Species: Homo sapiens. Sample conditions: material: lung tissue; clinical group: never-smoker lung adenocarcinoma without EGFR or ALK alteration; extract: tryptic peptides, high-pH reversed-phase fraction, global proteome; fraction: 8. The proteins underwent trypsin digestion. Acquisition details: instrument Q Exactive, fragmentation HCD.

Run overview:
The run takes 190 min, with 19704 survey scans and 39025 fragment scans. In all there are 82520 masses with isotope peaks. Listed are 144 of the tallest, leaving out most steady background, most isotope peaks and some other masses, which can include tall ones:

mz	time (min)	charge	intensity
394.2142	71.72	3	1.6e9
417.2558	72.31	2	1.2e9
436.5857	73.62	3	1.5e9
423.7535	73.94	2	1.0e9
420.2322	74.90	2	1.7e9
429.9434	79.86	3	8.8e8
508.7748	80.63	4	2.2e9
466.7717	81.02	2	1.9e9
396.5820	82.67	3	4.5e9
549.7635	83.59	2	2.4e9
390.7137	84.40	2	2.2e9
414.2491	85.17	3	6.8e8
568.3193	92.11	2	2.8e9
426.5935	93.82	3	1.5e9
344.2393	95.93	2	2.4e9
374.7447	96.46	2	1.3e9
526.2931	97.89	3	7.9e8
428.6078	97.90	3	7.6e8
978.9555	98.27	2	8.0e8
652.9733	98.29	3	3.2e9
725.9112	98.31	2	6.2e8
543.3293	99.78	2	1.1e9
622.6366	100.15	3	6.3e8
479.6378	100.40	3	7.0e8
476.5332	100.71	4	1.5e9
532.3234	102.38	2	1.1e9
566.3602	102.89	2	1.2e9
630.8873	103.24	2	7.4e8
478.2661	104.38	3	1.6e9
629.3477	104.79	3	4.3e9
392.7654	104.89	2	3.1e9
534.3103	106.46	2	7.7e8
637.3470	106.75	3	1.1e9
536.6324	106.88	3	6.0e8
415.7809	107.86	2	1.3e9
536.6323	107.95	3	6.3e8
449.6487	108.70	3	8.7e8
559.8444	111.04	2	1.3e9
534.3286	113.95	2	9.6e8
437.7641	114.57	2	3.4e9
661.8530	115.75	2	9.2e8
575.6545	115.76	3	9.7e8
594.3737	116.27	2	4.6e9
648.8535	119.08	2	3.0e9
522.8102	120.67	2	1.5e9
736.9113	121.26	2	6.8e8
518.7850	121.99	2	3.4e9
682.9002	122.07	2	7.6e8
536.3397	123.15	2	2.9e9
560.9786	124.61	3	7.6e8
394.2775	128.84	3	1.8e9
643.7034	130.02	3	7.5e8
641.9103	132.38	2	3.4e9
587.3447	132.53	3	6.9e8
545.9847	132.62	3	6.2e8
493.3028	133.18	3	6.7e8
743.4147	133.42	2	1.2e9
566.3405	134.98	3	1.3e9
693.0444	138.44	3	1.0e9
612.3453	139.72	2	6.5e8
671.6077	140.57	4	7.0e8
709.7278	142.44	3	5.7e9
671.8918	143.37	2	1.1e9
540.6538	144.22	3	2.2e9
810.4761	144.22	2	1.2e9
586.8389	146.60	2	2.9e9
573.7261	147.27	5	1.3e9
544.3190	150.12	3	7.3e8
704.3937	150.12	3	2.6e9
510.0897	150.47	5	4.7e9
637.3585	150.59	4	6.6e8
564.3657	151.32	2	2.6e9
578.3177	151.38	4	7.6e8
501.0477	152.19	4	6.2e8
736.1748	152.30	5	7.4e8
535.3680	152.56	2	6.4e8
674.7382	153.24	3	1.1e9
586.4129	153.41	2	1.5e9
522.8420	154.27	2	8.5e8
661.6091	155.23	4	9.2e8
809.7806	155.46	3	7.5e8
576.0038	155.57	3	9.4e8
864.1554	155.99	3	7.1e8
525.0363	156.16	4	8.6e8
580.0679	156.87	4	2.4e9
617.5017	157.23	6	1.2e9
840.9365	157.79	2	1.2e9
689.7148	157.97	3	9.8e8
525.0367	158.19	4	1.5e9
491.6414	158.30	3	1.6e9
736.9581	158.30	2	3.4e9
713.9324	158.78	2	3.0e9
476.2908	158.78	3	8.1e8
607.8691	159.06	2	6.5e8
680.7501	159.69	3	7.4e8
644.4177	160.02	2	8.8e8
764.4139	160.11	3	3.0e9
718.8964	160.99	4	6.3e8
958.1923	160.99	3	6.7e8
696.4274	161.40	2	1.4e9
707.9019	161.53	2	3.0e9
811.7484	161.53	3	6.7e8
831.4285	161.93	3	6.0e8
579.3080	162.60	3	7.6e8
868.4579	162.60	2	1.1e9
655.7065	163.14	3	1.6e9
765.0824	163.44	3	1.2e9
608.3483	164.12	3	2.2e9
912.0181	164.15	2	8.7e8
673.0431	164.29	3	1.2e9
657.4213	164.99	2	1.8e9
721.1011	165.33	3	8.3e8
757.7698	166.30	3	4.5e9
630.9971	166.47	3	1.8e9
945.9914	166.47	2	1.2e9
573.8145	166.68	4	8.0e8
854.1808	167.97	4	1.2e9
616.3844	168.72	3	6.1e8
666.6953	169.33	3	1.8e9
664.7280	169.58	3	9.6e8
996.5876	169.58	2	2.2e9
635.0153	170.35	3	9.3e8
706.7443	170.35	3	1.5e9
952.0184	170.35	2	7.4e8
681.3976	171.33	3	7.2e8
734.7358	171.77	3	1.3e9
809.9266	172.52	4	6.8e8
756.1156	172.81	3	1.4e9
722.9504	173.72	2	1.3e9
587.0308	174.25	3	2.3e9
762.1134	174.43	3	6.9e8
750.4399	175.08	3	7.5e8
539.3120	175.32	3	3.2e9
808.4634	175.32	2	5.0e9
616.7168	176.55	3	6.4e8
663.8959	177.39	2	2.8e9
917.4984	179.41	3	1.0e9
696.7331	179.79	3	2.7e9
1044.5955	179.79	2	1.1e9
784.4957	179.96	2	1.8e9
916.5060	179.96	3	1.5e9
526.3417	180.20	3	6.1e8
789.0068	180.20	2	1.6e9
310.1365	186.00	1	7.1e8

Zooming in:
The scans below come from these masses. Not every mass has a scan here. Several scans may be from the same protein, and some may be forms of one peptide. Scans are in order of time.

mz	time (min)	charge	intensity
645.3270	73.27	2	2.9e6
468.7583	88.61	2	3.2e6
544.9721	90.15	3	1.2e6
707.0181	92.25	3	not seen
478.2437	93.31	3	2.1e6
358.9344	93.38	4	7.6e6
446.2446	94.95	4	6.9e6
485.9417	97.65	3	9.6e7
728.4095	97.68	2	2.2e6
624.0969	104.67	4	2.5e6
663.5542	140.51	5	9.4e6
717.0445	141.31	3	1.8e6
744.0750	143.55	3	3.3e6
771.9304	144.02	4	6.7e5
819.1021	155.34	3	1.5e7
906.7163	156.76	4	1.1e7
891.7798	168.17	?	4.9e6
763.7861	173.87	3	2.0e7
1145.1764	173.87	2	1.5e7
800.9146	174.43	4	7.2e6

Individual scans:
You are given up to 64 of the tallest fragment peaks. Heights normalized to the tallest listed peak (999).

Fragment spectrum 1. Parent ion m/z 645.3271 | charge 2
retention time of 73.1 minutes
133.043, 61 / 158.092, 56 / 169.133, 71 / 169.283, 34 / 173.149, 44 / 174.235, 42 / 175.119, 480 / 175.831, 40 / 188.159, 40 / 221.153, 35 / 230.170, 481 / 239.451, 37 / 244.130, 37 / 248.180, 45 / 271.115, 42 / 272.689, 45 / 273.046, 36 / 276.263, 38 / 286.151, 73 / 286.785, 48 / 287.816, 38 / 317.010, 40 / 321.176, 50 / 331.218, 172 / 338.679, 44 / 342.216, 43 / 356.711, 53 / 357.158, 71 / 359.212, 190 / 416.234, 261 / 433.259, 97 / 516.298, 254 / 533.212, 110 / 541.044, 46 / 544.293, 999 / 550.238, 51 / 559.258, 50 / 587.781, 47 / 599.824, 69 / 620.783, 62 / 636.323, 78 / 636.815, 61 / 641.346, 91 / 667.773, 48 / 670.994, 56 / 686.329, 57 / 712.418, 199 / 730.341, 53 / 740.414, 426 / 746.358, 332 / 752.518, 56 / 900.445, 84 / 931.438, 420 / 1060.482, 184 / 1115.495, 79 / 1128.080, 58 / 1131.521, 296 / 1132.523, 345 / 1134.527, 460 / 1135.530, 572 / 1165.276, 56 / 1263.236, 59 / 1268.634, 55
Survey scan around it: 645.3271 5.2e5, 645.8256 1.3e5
Matched peaks: 175.119 [y1], 550.238 [y4], 746.358 [y6], 931.438 [y8], 359.212 [b1], 416.234 [b2], 544.293 [b3], 641.346 [b4], 740.414 [b5], 900.445 [b6], 158.092 [y1-NH3], 286.151 [y2-NH3], 533.212 [y4-NH3], 331.218 [a1], 516.298 [a3], 712.418 [a5], 636.323 [precursor-H2O++], 636.815 [precursor-NH3++], 357.158 [internal PVC(+57.02)], 133.043 [C(cam) immonium], 230.170 [cleaved tag]
First choice: (+229.16)-EGQPVC(+57.02)SQR, probability 99%

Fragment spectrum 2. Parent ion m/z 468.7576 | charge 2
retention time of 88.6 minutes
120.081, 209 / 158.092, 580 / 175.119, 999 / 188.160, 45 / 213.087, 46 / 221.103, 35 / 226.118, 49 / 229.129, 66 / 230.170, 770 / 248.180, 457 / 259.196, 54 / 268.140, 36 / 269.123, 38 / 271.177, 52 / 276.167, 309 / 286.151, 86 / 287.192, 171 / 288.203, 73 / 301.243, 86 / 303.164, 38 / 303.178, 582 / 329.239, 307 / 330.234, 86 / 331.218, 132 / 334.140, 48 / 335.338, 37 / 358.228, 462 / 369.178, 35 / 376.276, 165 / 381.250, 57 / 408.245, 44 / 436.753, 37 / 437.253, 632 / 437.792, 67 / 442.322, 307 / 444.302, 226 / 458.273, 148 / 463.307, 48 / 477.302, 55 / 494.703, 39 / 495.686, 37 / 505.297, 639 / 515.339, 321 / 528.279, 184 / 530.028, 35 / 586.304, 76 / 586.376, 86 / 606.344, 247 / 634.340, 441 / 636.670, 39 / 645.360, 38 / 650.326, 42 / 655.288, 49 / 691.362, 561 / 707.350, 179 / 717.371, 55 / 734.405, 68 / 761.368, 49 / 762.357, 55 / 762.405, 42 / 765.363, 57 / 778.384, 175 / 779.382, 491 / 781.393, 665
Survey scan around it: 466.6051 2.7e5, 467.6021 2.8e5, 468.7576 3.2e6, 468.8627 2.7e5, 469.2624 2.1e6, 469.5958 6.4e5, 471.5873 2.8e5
Matched peaks: 175.119 [y1], 303.178 [y3], 650.326 [y6], 287.192 [b1], 358.228 [b2], 505.297 [b3], 634.340 [b4], 691.362 [b5], 762.405 [b6], 158.092 [y1-NH3], 229.129 [y2-NH3], 286.151 [y3-NH3], 259.196 [a1], 330.234 [a2], 477.302 [a3], 606.344 [a4], 734.405 [a6], 334.140 [internal FEG], 120.081 [F immonium], 230.170 [cleaved tag]
First choice: (+229.16)-GAFEGAR, probability 95%

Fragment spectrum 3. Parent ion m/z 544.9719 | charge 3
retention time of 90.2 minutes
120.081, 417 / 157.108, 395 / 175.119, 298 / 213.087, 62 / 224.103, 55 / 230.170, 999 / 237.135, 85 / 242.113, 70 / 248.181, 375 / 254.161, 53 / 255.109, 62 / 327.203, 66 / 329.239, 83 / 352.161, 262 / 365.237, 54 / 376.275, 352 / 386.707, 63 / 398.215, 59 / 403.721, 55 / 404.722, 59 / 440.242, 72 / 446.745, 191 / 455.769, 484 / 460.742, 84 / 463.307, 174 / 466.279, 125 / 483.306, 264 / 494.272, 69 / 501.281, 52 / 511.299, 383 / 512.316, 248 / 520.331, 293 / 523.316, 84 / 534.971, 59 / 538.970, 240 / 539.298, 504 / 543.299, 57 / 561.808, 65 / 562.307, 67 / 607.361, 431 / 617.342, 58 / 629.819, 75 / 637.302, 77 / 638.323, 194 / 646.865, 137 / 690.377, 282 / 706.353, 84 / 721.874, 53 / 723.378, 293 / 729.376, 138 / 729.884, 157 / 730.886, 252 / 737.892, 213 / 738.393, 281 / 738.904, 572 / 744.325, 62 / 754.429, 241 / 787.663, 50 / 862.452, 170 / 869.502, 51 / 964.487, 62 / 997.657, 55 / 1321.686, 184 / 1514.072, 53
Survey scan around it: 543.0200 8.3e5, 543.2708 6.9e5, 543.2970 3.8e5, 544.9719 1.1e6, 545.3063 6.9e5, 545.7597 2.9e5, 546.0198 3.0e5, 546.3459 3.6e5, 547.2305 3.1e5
Matched peaks: 376.275 [y1], 463.307 [y2], 520.331 [y3], 607.361 [y4], 754.429 [y5], 455.769 [y6++], 561.808 [y8++], 646.865 [y10++], 690.377 [y11++], 738.904 [y12++], 254.161 [b2], 398.215 [b4], 511.299 [b5], 723.378 [b7], 440.242 [b8++], 237.135 [b2-NH3], 494.272 [b5-NH3], 706.353 [b7-NH3], 862.452 [b8-NH3], 483.306 [a5], 538.970 [precursor-H2O+++], 539.298 [precursor-NH3+++], 213.087 [internal PD], 224.103 [internal PSG-H2O], 242.113 [internal PSG], 120.081 [F immonium], 230.170 [cleaved tag], 562.307 [y8++ isotope]
First choice: RPSGIPDRFSGSK(+229.16), probability 99%

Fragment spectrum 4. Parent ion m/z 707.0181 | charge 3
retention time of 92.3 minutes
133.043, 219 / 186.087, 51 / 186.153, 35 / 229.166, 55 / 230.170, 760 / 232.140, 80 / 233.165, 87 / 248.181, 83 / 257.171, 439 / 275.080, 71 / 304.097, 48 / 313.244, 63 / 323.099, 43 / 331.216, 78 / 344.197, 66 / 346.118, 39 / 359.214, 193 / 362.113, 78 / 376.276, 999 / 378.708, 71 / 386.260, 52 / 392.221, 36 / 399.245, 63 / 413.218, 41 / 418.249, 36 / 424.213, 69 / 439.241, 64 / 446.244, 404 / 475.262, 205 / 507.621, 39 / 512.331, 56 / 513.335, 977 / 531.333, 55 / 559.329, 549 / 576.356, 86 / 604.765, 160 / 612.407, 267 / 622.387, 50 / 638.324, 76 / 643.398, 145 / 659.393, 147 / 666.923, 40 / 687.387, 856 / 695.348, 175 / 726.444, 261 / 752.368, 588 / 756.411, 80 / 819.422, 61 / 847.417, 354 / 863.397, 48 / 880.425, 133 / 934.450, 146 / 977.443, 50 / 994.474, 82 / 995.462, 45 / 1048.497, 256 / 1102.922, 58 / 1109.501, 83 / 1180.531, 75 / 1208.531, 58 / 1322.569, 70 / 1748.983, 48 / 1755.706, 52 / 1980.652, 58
Matched peaks: 376.276 [y1], 513.335 [y2], 257.171 [y2++], 612.407 [y3], 726.444 [y4], 399.245 [y5++], 359.214 [b1], 446.244 [b2], 559.329 [b3], 687.387 [b4], 847.417 [b5], 934.450 [b6], 1048.497 [b7], 1208.531 [b8], 1322.569 [b9], 331.216 [a1], 418.249 [a2], 531.333 [a3], 659.393 [a4], 819.422 [a5], 1180.531 [a8], 186.087 [internal NA], 275.080 [internal NC(+57.02)], 346.118 [internal C(+57.02)NA], 362.113 [internal C(+57.02)SN], 133.043 [C(cam) immonium], 230.170 [cleaved tag]
First choice: (+229.16)-ESLQC(+57.02)SNC(+57.02)NANVHK(+229.16), probability 99%

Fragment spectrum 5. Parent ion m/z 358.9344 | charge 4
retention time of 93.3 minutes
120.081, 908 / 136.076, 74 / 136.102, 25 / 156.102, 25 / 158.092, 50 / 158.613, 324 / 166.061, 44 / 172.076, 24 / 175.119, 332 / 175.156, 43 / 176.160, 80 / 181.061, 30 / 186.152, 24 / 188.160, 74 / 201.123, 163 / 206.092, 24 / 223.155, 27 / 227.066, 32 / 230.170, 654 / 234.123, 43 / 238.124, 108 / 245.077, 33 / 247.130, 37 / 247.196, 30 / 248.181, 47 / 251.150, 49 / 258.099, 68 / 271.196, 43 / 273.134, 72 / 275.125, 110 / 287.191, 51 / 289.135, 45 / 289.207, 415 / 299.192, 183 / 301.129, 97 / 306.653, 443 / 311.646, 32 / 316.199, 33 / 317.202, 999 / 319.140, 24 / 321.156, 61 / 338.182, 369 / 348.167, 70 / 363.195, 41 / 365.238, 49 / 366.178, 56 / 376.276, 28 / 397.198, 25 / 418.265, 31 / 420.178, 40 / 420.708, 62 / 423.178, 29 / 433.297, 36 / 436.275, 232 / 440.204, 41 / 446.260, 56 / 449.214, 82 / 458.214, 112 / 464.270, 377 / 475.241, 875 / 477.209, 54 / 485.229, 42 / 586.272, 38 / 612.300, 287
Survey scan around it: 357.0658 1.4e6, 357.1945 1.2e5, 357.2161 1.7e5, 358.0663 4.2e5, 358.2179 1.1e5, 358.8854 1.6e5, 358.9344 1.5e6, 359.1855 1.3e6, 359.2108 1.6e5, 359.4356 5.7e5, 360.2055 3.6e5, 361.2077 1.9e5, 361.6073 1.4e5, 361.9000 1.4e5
Matched peaks: 175.119 [y1], 338.182 [y2], 475.241 [y3], 238.124 [y3++], 612.300 [y4], 306.653 [y4++], 363.195 [y5++], 420.708 [y6++], 485.229 [y7++], 317.202 [b1], 464.270 [b2], 158.092 [y1-NH3], 321.156 [y2-NH3], 458.214 [y3-NH3], 446.260 [b2-H2O], 289.207 [a1], 436.275 [a2], 223.155 [internal IH-CO], 227.066 [internal ED-H2O], 245.077 [internal ED], 247.130 [internal HH-CO], 251.150 [internal IH], 273.134 [internal HY-CO], 275.125 [internal HH], 301.129 [internal HY], 366.178 [internal DIH], 120.081 [F immonium], 136.076 [Y immonium], 230.170 [cleaved tag]
First choice: (+229.16)-SFEDIHHYR, probability 99%

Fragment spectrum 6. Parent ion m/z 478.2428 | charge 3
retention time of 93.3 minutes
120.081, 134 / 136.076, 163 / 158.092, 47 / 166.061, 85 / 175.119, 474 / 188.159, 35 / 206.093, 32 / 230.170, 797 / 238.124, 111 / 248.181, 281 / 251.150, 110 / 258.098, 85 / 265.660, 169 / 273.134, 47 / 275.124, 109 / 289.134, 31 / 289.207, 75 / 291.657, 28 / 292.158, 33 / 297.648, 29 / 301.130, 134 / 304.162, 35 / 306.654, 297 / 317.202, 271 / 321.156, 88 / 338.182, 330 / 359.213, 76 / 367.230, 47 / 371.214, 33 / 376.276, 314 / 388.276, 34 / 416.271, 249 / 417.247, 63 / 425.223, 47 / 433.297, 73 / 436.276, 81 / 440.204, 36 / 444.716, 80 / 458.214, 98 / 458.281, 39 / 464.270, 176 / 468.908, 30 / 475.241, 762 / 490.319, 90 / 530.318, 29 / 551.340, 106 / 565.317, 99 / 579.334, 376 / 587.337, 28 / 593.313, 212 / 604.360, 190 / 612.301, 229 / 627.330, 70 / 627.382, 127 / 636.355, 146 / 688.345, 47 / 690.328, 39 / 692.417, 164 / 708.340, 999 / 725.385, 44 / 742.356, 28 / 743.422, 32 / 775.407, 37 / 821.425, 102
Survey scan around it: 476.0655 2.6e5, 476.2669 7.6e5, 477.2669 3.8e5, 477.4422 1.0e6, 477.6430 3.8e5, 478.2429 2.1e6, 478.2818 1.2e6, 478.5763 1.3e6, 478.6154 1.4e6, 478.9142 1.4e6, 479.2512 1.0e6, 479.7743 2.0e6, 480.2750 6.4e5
Same neutral mass as scan 5, at another charge and at about the same time. The peaks in common include scan 5's b1, b2, y1, y2, y3, y3++, y4 and y4++.
Matched peaks: 175.119 [y1], 338.182 [y2], 475.241 [y3], 238.124 [y3++], 612.301 [y4], 306.654 [y4++], 725.385 [y5], 317.202 [b1], 464.270 [b2], 593.313 [b3], 708.340 [b4], 821.425 [b5], 158.092 [y1-NH3], 321.156 [y2-NH3], 458.214 [y3-NH3], 690.328 [b4-H2O], 289.207 [a1], 436.276 [a2], 565.317 [a3], 251.150 [internal IH], 273.134 [internal HY-CO], 275.124 [internal HH], 301.130 [internal HY], 120.081 [F immonium], 136.076 [Y immonium], 230.170 [cleaved tag]
First choice: (+229.16)-SFEDIHHYR, probability 99%

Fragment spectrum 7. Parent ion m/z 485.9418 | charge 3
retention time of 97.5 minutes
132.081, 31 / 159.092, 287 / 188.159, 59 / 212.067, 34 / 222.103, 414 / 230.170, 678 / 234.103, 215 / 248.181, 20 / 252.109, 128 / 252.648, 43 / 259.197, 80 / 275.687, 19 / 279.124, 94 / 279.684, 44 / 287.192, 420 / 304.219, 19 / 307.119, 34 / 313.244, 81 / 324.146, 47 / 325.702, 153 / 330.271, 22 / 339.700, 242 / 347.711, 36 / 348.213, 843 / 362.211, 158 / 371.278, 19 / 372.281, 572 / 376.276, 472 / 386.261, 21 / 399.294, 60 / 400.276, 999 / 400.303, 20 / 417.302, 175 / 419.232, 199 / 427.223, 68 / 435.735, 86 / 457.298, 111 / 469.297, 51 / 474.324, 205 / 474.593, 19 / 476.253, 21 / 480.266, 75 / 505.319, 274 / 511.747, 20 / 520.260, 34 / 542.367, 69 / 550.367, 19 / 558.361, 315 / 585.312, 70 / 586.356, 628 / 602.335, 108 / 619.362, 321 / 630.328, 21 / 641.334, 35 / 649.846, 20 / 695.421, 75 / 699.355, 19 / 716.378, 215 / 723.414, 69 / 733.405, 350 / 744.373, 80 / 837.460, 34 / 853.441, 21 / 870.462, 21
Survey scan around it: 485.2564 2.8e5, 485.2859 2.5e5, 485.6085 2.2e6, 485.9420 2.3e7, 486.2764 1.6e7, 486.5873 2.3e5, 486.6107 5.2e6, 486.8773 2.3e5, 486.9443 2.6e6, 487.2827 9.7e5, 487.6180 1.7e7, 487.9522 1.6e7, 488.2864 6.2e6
Matched peaks: 376.276 [y1], 505.319 [y2], 619.362 [y3], 733.405 [y4], 870.462 [y5], 435.735 [y5++], 585.312 [y7++], 287.192 [b1], 400.276 [b2], 586.356 [b3], 723.414 [b4], 362.211 [b4++], 837.460 [b5], 419.232 [b5++], 476.253 [b6++], 602.335 [y3-NH3], 716.378 [y4-NH3], 853.441 [y5-NH3], 427.223 [y5-NH3++], 520.260 [y6-NH3++], 259.197 [a1], 372.281 [a2], 558.361 [a3], 695.421 [a4], 480.266 [precursor-NH3+++], 252.109 [internal HN], 324.146 [internal WH], 159.092 [W immonium], 230.170 [cleaved tag]
First choice: (+229.16)-GIWHNNEK(+229.16), probability 99%

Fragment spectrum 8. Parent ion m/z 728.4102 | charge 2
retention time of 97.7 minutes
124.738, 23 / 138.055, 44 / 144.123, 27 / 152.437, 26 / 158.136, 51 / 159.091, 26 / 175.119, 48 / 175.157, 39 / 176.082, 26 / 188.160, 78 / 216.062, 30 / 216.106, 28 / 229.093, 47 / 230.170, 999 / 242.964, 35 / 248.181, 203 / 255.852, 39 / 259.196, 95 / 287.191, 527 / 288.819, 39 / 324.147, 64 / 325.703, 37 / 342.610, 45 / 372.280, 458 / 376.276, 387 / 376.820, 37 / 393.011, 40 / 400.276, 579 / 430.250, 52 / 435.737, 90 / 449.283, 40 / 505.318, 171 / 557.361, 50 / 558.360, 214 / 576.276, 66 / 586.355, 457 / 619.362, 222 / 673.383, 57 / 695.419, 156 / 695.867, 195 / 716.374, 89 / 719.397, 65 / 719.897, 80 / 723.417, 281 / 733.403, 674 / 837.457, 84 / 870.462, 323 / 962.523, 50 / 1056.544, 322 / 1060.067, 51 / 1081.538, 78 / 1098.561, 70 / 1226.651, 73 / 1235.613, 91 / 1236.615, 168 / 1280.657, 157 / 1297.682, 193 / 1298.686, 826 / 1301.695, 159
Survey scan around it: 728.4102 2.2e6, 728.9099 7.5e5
Same neutral mass as scan 7, in a different charge state and at about the same time. The peaks in common include that scan's b4, b5, y1, y2, y3, y4, y5 and y5++.
Matched peaks: 376.276 [y1], 505.318 [y2], 619.362 [y3], 733.403 [y4], 870.462 [y5], 435.737 [y5++], 1056.544 [y6], 287.191 [b1], 400.276 [b2], 586.355 [b3], 723.417 [b4], 837.457 [b5], 716.374 [y4-NH3], 259.196 [a1], 372.280 [a2], 558.360 [a3], 695.419 [a4], 719.397 [precursor-H2O++], 719.897 [precursor-NH3++], 229.093 [internal NN], 324.147 [internal WH], 159.091 [W immonium], 230.170 [cleaved tag]
First choice: (+229.16)-GIWHNNEK(+229.16), probability 99%

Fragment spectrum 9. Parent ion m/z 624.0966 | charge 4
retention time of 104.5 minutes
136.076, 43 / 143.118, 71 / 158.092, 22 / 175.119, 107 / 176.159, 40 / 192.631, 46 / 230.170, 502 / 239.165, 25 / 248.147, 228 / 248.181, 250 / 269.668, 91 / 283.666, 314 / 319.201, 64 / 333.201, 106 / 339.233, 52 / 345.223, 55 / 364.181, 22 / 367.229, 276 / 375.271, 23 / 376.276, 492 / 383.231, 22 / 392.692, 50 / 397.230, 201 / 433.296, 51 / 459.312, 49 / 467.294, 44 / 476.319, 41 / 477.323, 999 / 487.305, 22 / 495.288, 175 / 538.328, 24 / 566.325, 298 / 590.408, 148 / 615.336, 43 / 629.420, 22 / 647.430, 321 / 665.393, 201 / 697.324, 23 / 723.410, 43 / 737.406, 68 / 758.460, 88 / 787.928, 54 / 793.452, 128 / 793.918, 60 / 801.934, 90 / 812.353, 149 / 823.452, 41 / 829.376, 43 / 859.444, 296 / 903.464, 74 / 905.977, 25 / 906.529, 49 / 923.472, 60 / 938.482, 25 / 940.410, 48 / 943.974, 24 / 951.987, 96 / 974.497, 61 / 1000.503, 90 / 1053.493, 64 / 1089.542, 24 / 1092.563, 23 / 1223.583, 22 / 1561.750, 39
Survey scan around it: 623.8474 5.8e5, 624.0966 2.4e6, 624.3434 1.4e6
Matched peaks: 376.276 [y1], 477.323 [y2], 239.165 [y2++], 590.408 [y3], 647.430 [y4], 793.918 [y12++], 367.229 [b1], 495.288 [b2], 248.147 [b2++], 566.325 [b3], 283.666 [b3++], 665.393 [b4], 333.201 [b4++], 793.452 [b5], 397.230 [b5++], 906.529 [b6], 737.406 [b11++], 801.934 [b12++], 859.444 [b13++], 923.472 [b14++], 951.987 [b15++], 459.312 [y2-H2O], 629.420 [y4-H2O], 758.460 [y5-NH3], 905.977 [y14-NH3++], 339.233 [a1], 467.294 [a2], 538.328 [a3], 697.324 [internal PREGQE], 230.170 [cleaved tag]
First choice: (+229.16)-HQAVQLPREGQEDQGLTK(+229.16) picked at isotope +1, probability 99%

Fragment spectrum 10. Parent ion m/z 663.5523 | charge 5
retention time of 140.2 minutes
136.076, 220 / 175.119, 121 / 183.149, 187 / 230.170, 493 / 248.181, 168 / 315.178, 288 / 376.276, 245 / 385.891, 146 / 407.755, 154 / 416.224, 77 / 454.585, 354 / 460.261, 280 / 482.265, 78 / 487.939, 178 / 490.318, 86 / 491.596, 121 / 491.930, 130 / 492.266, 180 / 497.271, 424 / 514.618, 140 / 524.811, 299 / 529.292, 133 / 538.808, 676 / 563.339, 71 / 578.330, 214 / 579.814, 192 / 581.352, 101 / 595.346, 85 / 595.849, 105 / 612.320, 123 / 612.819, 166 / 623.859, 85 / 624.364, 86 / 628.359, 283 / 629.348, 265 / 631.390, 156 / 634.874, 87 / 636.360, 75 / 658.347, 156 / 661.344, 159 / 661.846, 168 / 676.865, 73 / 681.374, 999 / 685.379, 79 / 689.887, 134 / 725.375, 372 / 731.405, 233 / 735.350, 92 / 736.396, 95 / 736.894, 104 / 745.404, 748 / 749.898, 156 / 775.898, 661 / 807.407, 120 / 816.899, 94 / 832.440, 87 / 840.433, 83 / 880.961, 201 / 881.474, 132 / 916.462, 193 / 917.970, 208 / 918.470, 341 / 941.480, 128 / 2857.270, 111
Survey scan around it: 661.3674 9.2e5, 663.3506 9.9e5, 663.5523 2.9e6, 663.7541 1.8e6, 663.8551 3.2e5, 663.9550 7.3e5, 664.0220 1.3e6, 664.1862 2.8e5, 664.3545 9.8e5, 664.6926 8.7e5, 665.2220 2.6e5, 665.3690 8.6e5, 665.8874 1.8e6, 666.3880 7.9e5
Matched peaks: 175.119 [y1], 416.224 [y4], 629.348 [y6], 315.178 [y6++], 529.292 [y10++], 579.814 [y11++], 661.344 [y12++], 725.375 [y14++], 775.898 [y15++], 832.440 [y16++], 880.961 [y17++], 941.480 [y27+++], 563.339 [b3], 612.320 [y6-NH3], 840.433 [y8-NH3], 136.076 [Y immonium], 230.170 [cleaved tag], 661.846 [y12++ isotope]
First choice: (+229.16)-YVAVM(+15.99)PPHIGDQPLTGAYTVTLDGRGPSR, probability 90%

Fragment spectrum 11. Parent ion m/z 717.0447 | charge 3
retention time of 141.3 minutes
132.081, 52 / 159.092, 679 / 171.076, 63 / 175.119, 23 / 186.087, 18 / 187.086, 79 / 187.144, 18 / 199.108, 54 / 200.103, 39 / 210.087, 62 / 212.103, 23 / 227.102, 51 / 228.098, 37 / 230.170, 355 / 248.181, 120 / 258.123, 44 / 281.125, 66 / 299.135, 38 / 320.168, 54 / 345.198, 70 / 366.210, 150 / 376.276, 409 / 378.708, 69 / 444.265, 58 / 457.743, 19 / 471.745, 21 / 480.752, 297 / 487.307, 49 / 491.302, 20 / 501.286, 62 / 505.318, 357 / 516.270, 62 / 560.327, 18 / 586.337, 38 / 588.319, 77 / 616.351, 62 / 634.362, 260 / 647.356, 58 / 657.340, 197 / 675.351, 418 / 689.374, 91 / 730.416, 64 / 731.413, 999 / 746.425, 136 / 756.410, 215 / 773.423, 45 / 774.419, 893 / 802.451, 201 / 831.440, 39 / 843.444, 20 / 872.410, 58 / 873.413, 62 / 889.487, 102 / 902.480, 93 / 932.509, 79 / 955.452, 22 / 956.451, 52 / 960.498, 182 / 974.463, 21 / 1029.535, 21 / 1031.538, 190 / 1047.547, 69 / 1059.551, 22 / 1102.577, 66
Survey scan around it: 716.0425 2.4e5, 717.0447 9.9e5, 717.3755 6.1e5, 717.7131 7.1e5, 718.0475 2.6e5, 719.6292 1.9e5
Matched peaks: 376.276 [y1], 505.318 [y2], 634.362 [y3], 731.413 [y4], 366.210 [y4++], 802.451 [y5], 889.487 [y6], 1047.547 [y8], 345.198 [b1], 444.265 [b2], 501.286 [b3], 588.319 [b4], 675.351 [b5], 774.419 [b6], 960.498 [b7], 1031.538 [b8], 1102.577 [b9], 487.307 [y2-H2O], 616.351 [y3-H2O], 1029.535 [y8-H2O], 657.340 [b5-H2O], 756.410 [b6-H2O], 560.327 [a4], 647.356 [a5], 746.425 [a6], 932.509 [a7], 199.108 [internal PE-CO], 200.103 [internal AAG], 227.102 [internal PE], 258.123 [internal WA], 159.092 [W immonium], 230.170 [cleaved tag]
First choice: (+229.16)-DVGSSVWAAGTSAPEEK(+229.16), probability 99%

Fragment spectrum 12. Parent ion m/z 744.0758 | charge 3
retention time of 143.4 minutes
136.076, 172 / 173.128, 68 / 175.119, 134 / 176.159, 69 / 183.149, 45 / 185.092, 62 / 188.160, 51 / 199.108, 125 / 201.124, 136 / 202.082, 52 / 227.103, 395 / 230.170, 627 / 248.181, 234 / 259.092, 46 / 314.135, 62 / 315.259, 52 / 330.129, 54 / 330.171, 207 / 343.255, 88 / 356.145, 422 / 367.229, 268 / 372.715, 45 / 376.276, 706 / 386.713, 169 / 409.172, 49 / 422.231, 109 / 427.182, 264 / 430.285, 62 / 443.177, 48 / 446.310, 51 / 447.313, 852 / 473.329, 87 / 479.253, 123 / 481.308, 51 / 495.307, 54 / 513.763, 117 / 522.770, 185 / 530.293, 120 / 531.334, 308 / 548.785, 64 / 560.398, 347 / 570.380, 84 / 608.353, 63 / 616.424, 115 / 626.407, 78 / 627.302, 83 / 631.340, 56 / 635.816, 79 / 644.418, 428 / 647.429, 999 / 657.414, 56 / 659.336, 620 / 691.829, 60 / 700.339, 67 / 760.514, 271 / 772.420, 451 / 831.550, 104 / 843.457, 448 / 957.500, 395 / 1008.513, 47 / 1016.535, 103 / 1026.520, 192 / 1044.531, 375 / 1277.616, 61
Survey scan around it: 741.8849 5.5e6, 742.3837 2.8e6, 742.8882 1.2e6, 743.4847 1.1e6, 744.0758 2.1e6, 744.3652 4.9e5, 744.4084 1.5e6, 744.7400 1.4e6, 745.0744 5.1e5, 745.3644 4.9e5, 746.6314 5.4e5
Matched peaks: 376.276 [y1], 447.313 [y2], 560.398 [y3], 647.429 [y4], 760.514 [y5], 831.550 [y6], 367.229 [b1], 530.293 [b2], 659.336 [b3], 330.171 [b3++], 772.420 [b4], 386.713 [b4++], 843.457 [b5], 422.231 [b5++], 957.500 [b6], 479.253 [b6++], 1044.531 [b7], 522.770 [b7++], 635.816 [b9++], 700.339 [b10++], 430.285 [y2-NH3], 1026.520 [b7-H2O], 513.763 [b7-H2O++], 627.302 [b9-NH3++], 691.829 [b10-NH3++], 631.340 [a3], 1016.535 [a7], 173.128 [internal IS-CO], 185.092 [internal SP], 199.108 [internal PE-CO], 201.124 [internal IS], 202.082 [internal NS], 227.103 [internal PE], 259.092 [internal EE], 314.135 [internal SPE], 330.129 [internal EEA], 356.145 [internal PEE], 427.182 [internal PEEA], 443.177 [internal SPEE], 136.076 [Y immonium], 230.170 [cleaved tag]
First choice: (+229.16)-HYEIANSPEEAISLAK(+229.16), probability 99%

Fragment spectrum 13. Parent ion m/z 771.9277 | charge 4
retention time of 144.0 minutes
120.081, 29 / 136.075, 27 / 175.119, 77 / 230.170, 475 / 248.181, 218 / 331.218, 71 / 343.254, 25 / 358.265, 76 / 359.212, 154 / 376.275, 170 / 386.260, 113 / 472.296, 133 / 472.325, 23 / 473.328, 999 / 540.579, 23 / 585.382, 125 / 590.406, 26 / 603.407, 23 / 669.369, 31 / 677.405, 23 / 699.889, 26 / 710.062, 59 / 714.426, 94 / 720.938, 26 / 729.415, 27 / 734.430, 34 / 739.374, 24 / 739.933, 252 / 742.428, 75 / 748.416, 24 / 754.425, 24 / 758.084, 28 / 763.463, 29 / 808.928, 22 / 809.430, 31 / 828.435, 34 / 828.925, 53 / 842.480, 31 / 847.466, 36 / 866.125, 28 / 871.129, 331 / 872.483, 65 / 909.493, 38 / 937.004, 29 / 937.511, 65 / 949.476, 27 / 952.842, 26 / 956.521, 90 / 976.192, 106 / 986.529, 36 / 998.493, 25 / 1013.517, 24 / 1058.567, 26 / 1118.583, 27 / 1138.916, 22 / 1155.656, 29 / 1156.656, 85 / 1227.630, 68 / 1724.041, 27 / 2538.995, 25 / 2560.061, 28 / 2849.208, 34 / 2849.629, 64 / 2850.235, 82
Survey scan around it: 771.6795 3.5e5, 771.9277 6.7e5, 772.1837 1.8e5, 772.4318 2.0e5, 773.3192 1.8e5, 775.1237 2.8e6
Matched peaks: 376.275 [y1], 473.328 [y2], 742.428 [y5], 808.928 [y12++], 710.062 [y15+++], 359.212 [b1], 472.296 [b2], 585.382 [b3], 714.426 [b4], 842.480 [b5], 956.521 [b6], 734.430 [b9++], 872.483 [b11++], 937.004 [b12++], 871.129 [b19+++], 358.265 [y1-H2O], 331.218 [a1], 120.081 [F immonium], 230.170 [cleaved tag], 809.430 [y12++ isotope], 937.511 [b12++ isotope]
First choice: (+229.16)-ELLEQNPGK(+229.16)FEELERAPGDPK(+229.16) picked at isotope +1, probability 90%

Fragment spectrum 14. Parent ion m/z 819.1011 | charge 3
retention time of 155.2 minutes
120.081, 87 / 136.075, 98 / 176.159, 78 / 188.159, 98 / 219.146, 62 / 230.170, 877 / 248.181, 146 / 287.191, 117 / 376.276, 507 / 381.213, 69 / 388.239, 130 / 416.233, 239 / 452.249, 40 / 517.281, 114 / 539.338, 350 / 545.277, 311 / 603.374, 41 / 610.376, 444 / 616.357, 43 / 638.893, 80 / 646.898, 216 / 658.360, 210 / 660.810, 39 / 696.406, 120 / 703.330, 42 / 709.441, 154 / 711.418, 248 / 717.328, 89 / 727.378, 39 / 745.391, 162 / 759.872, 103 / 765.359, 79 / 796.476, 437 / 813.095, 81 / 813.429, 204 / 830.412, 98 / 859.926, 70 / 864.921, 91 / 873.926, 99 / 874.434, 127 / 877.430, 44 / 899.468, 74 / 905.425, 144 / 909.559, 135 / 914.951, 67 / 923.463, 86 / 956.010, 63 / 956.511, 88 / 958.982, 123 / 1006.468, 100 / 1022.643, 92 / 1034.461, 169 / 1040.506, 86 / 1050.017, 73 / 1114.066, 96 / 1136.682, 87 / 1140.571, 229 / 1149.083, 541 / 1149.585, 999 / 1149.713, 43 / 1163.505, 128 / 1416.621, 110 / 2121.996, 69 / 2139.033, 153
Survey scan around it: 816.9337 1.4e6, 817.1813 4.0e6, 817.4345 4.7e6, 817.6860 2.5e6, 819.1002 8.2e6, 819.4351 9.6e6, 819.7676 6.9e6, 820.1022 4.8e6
Matched peaks: 376.276 [y1], 539.338 [y2], 610.376 [y3], 709.441 [y4], 796.476 [y5], 909.559 [y6], 1022.643 [y7], 1136.682 [y8], 646.898 [y9++], 711.418 [y10++], 899.468 [y13++], 956.010 [y14++], 287.191 [b1], 416.233 [b2], 545.277 [b3], 658.360 [b4], 745.391 [b5], 905.425 [b6], 1034.461 [b7], 1163.505 [b8], 717.328 [b10++], 830.412 [b12++], 873.926 [b13++], 923.463 [b14++], 958.982 [b15++], 1040.506 [b16++], 727.378 [b5-H2O], 1416.621 [b10-NH3], 765.359 [b11-NH3++], 864.921 [b13-H2O++], 914.951 [b14-NH3++], 388.239 [a2], 517.281 [a3], 877.430 [a6], 1006.468 [a7], 813.095 [precursor-H2O+++], 813.429 [precursor-NH3+++], 136.075 [Y immonium], 230.170 [cleaved tag], 874.434 [b13++ isotope], 956.511 [y14++ isotope]
First choice: (+229.16)-GEELSC(+57.02)EERNLLSVAYK(+229.16), probability 99%

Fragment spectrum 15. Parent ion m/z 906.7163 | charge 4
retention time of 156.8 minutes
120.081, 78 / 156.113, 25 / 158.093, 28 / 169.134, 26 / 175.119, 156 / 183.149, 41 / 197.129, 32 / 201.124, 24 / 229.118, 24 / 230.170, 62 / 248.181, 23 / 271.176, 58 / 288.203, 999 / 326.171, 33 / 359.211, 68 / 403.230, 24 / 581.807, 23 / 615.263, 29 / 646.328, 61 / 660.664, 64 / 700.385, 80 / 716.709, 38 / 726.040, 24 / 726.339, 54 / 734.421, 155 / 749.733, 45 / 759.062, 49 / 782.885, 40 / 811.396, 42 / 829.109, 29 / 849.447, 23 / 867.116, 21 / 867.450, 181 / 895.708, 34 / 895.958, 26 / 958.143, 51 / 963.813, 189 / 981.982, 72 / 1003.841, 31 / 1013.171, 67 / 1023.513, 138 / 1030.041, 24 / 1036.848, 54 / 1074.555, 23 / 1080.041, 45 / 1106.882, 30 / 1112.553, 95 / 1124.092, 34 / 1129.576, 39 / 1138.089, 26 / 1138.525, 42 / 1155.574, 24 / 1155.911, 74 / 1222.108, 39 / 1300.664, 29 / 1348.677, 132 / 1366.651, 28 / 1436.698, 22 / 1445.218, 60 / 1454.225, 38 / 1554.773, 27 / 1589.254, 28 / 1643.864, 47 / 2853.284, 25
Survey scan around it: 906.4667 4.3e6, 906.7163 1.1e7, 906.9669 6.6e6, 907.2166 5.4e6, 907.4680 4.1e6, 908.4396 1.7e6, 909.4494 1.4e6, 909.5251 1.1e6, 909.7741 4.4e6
Matched peaks: 175.119 [y1], 288.203 [y2], 403.230 [y3], 734.421 [y6], 849.447 [y7], 1023.513 [y9], 1348.677 [y12], 1643.864 [y15], 1030.041 [y19++], 359.211 [b1], 581.807 [b8++], 646.328 [b9++], 726.339 [b10++], 782.885 [b11++], 811.396 [b12++], 660.664 [b15+++], 726.040 [b17+++], 1138.089 [b18++], 759.062 [b18+++], 829.109 [b20+++], 1300.664 [b21++], 867.450 [b21+++], 1445.218 [b24++], 963.813 [b24+++], 1112.553 [b28+++], 158.093 [y1-NH3], 271.176 [y2-NH3], 1222.108 [y22-H2O++], 700.385 [b4-NH3], 981.982 [b15-NH3++], 1080.041 [b17-NH3++], 1129.576 [b18-NH3++], 1436.698 [b24-NH3++], 169.134 [internal PV-CO], 197.129 [internal PV], 201.124 [internal ID-CO], 229.118 [internal ID], 326.171 [internal PID], 615.263 [internal PIDSSD], 120.081 [F immonium], 230.170 [cleaved tag]
First choice: (+229.16)-ETTRPFSNEC(+57.02)LGTTRPVVPIDSSDFALDIR picked at isotope +1, probability 99%

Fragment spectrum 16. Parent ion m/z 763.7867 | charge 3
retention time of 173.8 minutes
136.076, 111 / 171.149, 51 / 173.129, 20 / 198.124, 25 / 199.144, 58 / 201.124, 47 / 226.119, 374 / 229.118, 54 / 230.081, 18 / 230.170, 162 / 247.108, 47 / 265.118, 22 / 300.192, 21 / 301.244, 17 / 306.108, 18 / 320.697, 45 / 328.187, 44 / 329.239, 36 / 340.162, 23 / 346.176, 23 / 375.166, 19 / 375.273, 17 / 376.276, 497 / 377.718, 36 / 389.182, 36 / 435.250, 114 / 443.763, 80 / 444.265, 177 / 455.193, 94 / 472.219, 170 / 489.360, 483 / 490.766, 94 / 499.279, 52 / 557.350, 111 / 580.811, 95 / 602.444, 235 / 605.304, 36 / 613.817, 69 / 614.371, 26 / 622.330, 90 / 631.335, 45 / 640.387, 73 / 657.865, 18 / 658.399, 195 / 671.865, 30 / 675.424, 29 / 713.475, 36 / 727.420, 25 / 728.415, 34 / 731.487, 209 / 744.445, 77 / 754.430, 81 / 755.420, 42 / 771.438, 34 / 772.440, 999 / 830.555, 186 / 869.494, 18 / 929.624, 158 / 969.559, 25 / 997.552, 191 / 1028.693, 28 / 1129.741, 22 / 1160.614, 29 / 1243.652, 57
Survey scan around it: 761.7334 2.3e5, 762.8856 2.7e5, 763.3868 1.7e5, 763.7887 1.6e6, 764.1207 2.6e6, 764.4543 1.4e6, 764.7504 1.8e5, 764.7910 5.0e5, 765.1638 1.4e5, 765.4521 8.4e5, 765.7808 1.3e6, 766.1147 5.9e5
Matched peaks: 376.276 [y1], 489.360 [y2], 602.444 [y3], 731.487 [y4], 830.555 [y5], 929.624 [y6], 1028.693 [y7], 1129.741 [y8], 329.239 [b1], 444.265 [b2], 557.350 [b3], 658.399 [b4], 772.440 [b5], 869.494 [b6], 997.552 [b7], 1160.614 [b8], 713.475 [y4-H2O], 640.387 [b4-H2O], 754.430 [b5-H2O], 755.420 [b5-NH3], 1243.652 [b9-H2O], 301.244 [a1], 744.445 [a5], 969.559 [a7], 171.149 [internal VV-CO], 173.129 [internal TV-CO], 198.124 [internal PQ-CO], 199.144 [internal VV], 201.124 [internal TV], 226.119 [internal PQ], 229.118 [internal DL], 247.108 [internal YT-H2O], 265.118 [internal YT], 300.192 [internal TVV], 328.187 [internal VVE], 340.162 [internal NPQ], 389.182 [internal PQY], 136.076 [Y immonium], 230.170 [cleaved tag]
First choice: (+229.16)-VDLTNPQYTVVVEIIK(+229.16), probability 99%

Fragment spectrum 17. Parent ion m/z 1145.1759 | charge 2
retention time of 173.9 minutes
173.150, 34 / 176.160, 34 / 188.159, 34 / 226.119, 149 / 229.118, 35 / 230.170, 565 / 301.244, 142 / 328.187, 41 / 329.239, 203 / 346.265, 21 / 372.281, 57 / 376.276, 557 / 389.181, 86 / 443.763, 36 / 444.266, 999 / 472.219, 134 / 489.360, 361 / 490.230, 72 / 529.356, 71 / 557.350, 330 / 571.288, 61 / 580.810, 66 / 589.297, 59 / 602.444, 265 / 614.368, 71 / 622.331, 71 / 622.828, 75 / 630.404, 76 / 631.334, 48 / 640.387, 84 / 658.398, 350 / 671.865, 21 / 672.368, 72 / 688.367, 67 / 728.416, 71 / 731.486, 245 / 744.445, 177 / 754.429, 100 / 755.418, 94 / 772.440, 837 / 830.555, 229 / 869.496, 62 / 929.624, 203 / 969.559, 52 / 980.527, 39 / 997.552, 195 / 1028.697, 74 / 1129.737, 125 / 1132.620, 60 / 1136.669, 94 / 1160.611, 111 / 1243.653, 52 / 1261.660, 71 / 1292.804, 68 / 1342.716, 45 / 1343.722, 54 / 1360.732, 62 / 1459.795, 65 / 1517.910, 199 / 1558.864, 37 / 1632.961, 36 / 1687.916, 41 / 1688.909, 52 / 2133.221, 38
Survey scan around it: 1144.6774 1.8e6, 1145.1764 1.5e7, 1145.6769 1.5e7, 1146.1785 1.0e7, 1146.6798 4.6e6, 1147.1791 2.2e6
The same neutral mass as scan 16, in a different charge state and at about the same time. Recurring here: that scan's y1, y2, y3, y4, y5, y6, y7 and y8.
Matched peaks: 376.276 [y1], 489.360 [y2], 602.444 [y3], 731.486 [y4], 830.555 [y5], 929.624 [y6], 1028.697 [y7], 1129.737 [y8], 1292.804 [y9], 1517.910 [y11], 329.239 [b1], 444.266 [b2], 557.350 [b3], 658.398 [b4], 772.440 [b5], 869.496 [b6], 997.552 [b7], 1160.611 [b8], 1261.660 [b9], 1360.732 [b10], 1459.795 [b11], 1558.864 [b12], 1687.916 [b13], 640.387 [b4-H2O], 754.429 [b5-H2O], 755.418 [b5-NH3], 980.527 [b7-NH3], 1243.653 [b9-H2O], 1342.716 [b10-H2O], 301.244 [a1], 529.356 [a3], 630.404 [a4], 744.445 [a5], 969.559 [a7], 1132.620 [a8], 1136.669 [precursor-NH3++], 226.119 [internal PQ], 229.118 [internal DL], 328.187 [internal VVE], 389.181 [internal PQY], 490.230 [internal PQYT], 589.297 [internal PQYTV], 688.367 [internal PQYTVV], 230.170 [cleaved tag], 1343.722 [b10-H2O isotope], 1688.909 [b13 isotope]
First choice: (+229.16)-VDLTNPQYTVVVEIIK(+229.16), probability 99%

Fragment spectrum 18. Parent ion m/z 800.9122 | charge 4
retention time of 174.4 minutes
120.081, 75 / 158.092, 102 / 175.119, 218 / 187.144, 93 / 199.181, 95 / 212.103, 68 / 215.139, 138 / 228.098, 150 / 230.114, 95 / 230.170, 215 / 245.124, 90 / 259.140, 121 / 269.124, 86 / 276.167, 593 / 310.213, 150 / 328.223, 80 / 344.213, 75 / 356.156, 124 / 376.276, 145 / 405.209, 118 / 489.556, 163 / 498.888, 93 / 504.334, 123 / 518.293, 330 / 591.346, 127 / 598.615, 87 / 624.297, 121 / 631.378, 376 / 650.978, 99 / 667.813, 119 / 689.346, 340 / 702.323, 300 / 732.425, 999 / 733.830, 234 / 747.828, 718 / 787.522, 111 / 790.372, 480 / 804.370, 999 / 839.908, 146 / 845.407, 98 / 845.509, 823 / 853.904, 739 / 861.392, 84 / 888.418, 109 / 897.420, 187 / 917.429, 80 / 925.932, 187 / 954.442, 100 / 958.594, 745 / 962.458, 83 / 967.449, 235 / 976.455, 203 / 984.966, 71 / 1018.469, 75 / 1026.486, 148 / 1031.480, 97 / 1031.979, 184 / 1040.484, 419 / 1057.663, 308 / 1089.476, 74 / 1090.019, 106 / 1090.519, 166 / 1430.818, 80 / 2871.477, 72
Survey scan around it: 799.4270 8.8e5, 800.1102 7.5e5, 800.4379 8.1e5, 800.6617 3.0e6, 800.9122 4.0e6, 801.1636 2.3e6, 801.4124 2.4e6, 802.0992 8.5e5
Matched peaks: 175.119 [y1], 276.167 [y2], 405.209 [y3], 518.293 [y4], 631.378 [y5], 732.425 [y6], 845.509 [y7], 958.594 [y8], 1057.663 [y9], 1430.818 [y13], 344.213 [b1], 158.092 [y1-NH3], 259.140 [y2-NH3], 689.346 [b4-CH4SO], 861.392 [b6-CH4SO], 310.213 [internal LLT-H2O], 328.223 [internal LLT], 120.081 [F immonium], 230.170 [cleaved tag]
First choice: (+229.16)-NM(+15.99)FDGDRTESC(+57.02)LVSGTQVLLTLLETR, probability 90%

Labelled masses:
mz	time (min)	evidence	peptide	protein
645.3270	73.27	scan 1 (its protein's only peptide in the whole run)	(+229.16)-EGQPVC(+57.02)SQR	ITGB3 (rests on one peptide)
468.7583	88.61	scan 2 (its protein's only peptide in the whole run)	(+229.16)-GAFEGAR	MRC2 (rests on one peptide)
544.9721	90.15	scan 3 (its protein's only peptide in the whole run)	RPSGIPDRFSGSK(+229.16)	IGLV1-51 (rests on one peptide)
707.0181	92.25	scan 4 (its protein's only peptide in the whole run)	(+229.16)-ESLQC(+57.02)SNC(+57.02)NANVHK(+229.16)	ARHGEF28 (rests on one peptide)
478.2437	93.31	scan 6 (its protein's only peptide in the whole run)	(+229.16)-SFEDIHHYR	KRAS (rests on one peptide)
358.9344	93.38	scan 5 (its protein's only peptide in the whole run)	(+229.16)-SFEDIHHYR	KRAS (rests on one peptide)
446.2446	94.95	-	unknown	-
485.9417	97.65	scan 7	(+229.16)-GIWHNNEK(+229.16)	CKMT1A
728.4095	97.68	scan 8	(+229.16)-GIWHNNEK(+229.16)	CKMT1A
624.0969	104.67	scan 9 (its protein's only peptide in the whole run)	(+229.16)-HQAVQLPREGQEDQGLTK(+229.16) picked at isotope +1	PTBP3 (rests on one peptide)
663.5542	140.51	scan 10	(+229.16)-YVAVM(+15.99)PPHIGDQPLTGAYTVTLDGRGPSR	BLVRB
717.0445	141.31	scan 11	(+229.16)-DVGSSVWAAGTSAPEEK(+229.16)	PPP6R2
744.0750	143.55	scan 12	(+229.16)-HYEIANSPEEAISLAK(+229.16)	SFN
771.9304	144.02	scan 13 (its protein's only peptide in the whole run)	(+229.16)-ELLEQNPGK(+229.16)FEELERAPGDPK(+229.16) picked at isotope +1	TBC1D10B (rests on one peptide)
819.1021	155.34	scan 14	(+229.16)-GEELSC(+57.02)EERNLLSVAYK(+229.16)	SFN
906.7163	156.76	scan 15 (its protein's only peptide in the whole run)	(+229.16)-ETTRPFSNEC(+57.02)LGTTRPVVPIDSSDFALDIR picked at isotope +1	PAM (rests on one peptide)
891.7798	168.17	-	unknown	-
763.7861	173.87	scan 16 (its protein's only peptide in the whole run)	(+229.16)-VDLTNPQYTVVVEIIK(+229.16)	THUMPD1 (rests on one peptide)
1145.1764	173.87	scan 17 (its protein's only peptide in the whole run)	(+229.16)-VDLTNPQYTVVVEIIK(+229.16)	THUMPD1 (rests on one peptide)
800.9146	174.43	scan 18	(+229.16)-NM(+15.99)FDGDRTESC(+57.02)LVSGTQVLLTLLETR	PPP6R2

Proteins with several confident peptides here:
- Scans 11 and 18: 2 peptides of Serine/threonine-protein phosphatase 6 regulatory subunit 2 (PPP6R2, O75170). These scans cover residues 254-279 and 733-749 of its 966 residues.
- Scans 12 and 14: 2 peptides of 14-3-3 protein sigma (SFN, P31947). These scans cover residues 33-49 and 180-195 of its 248 residues.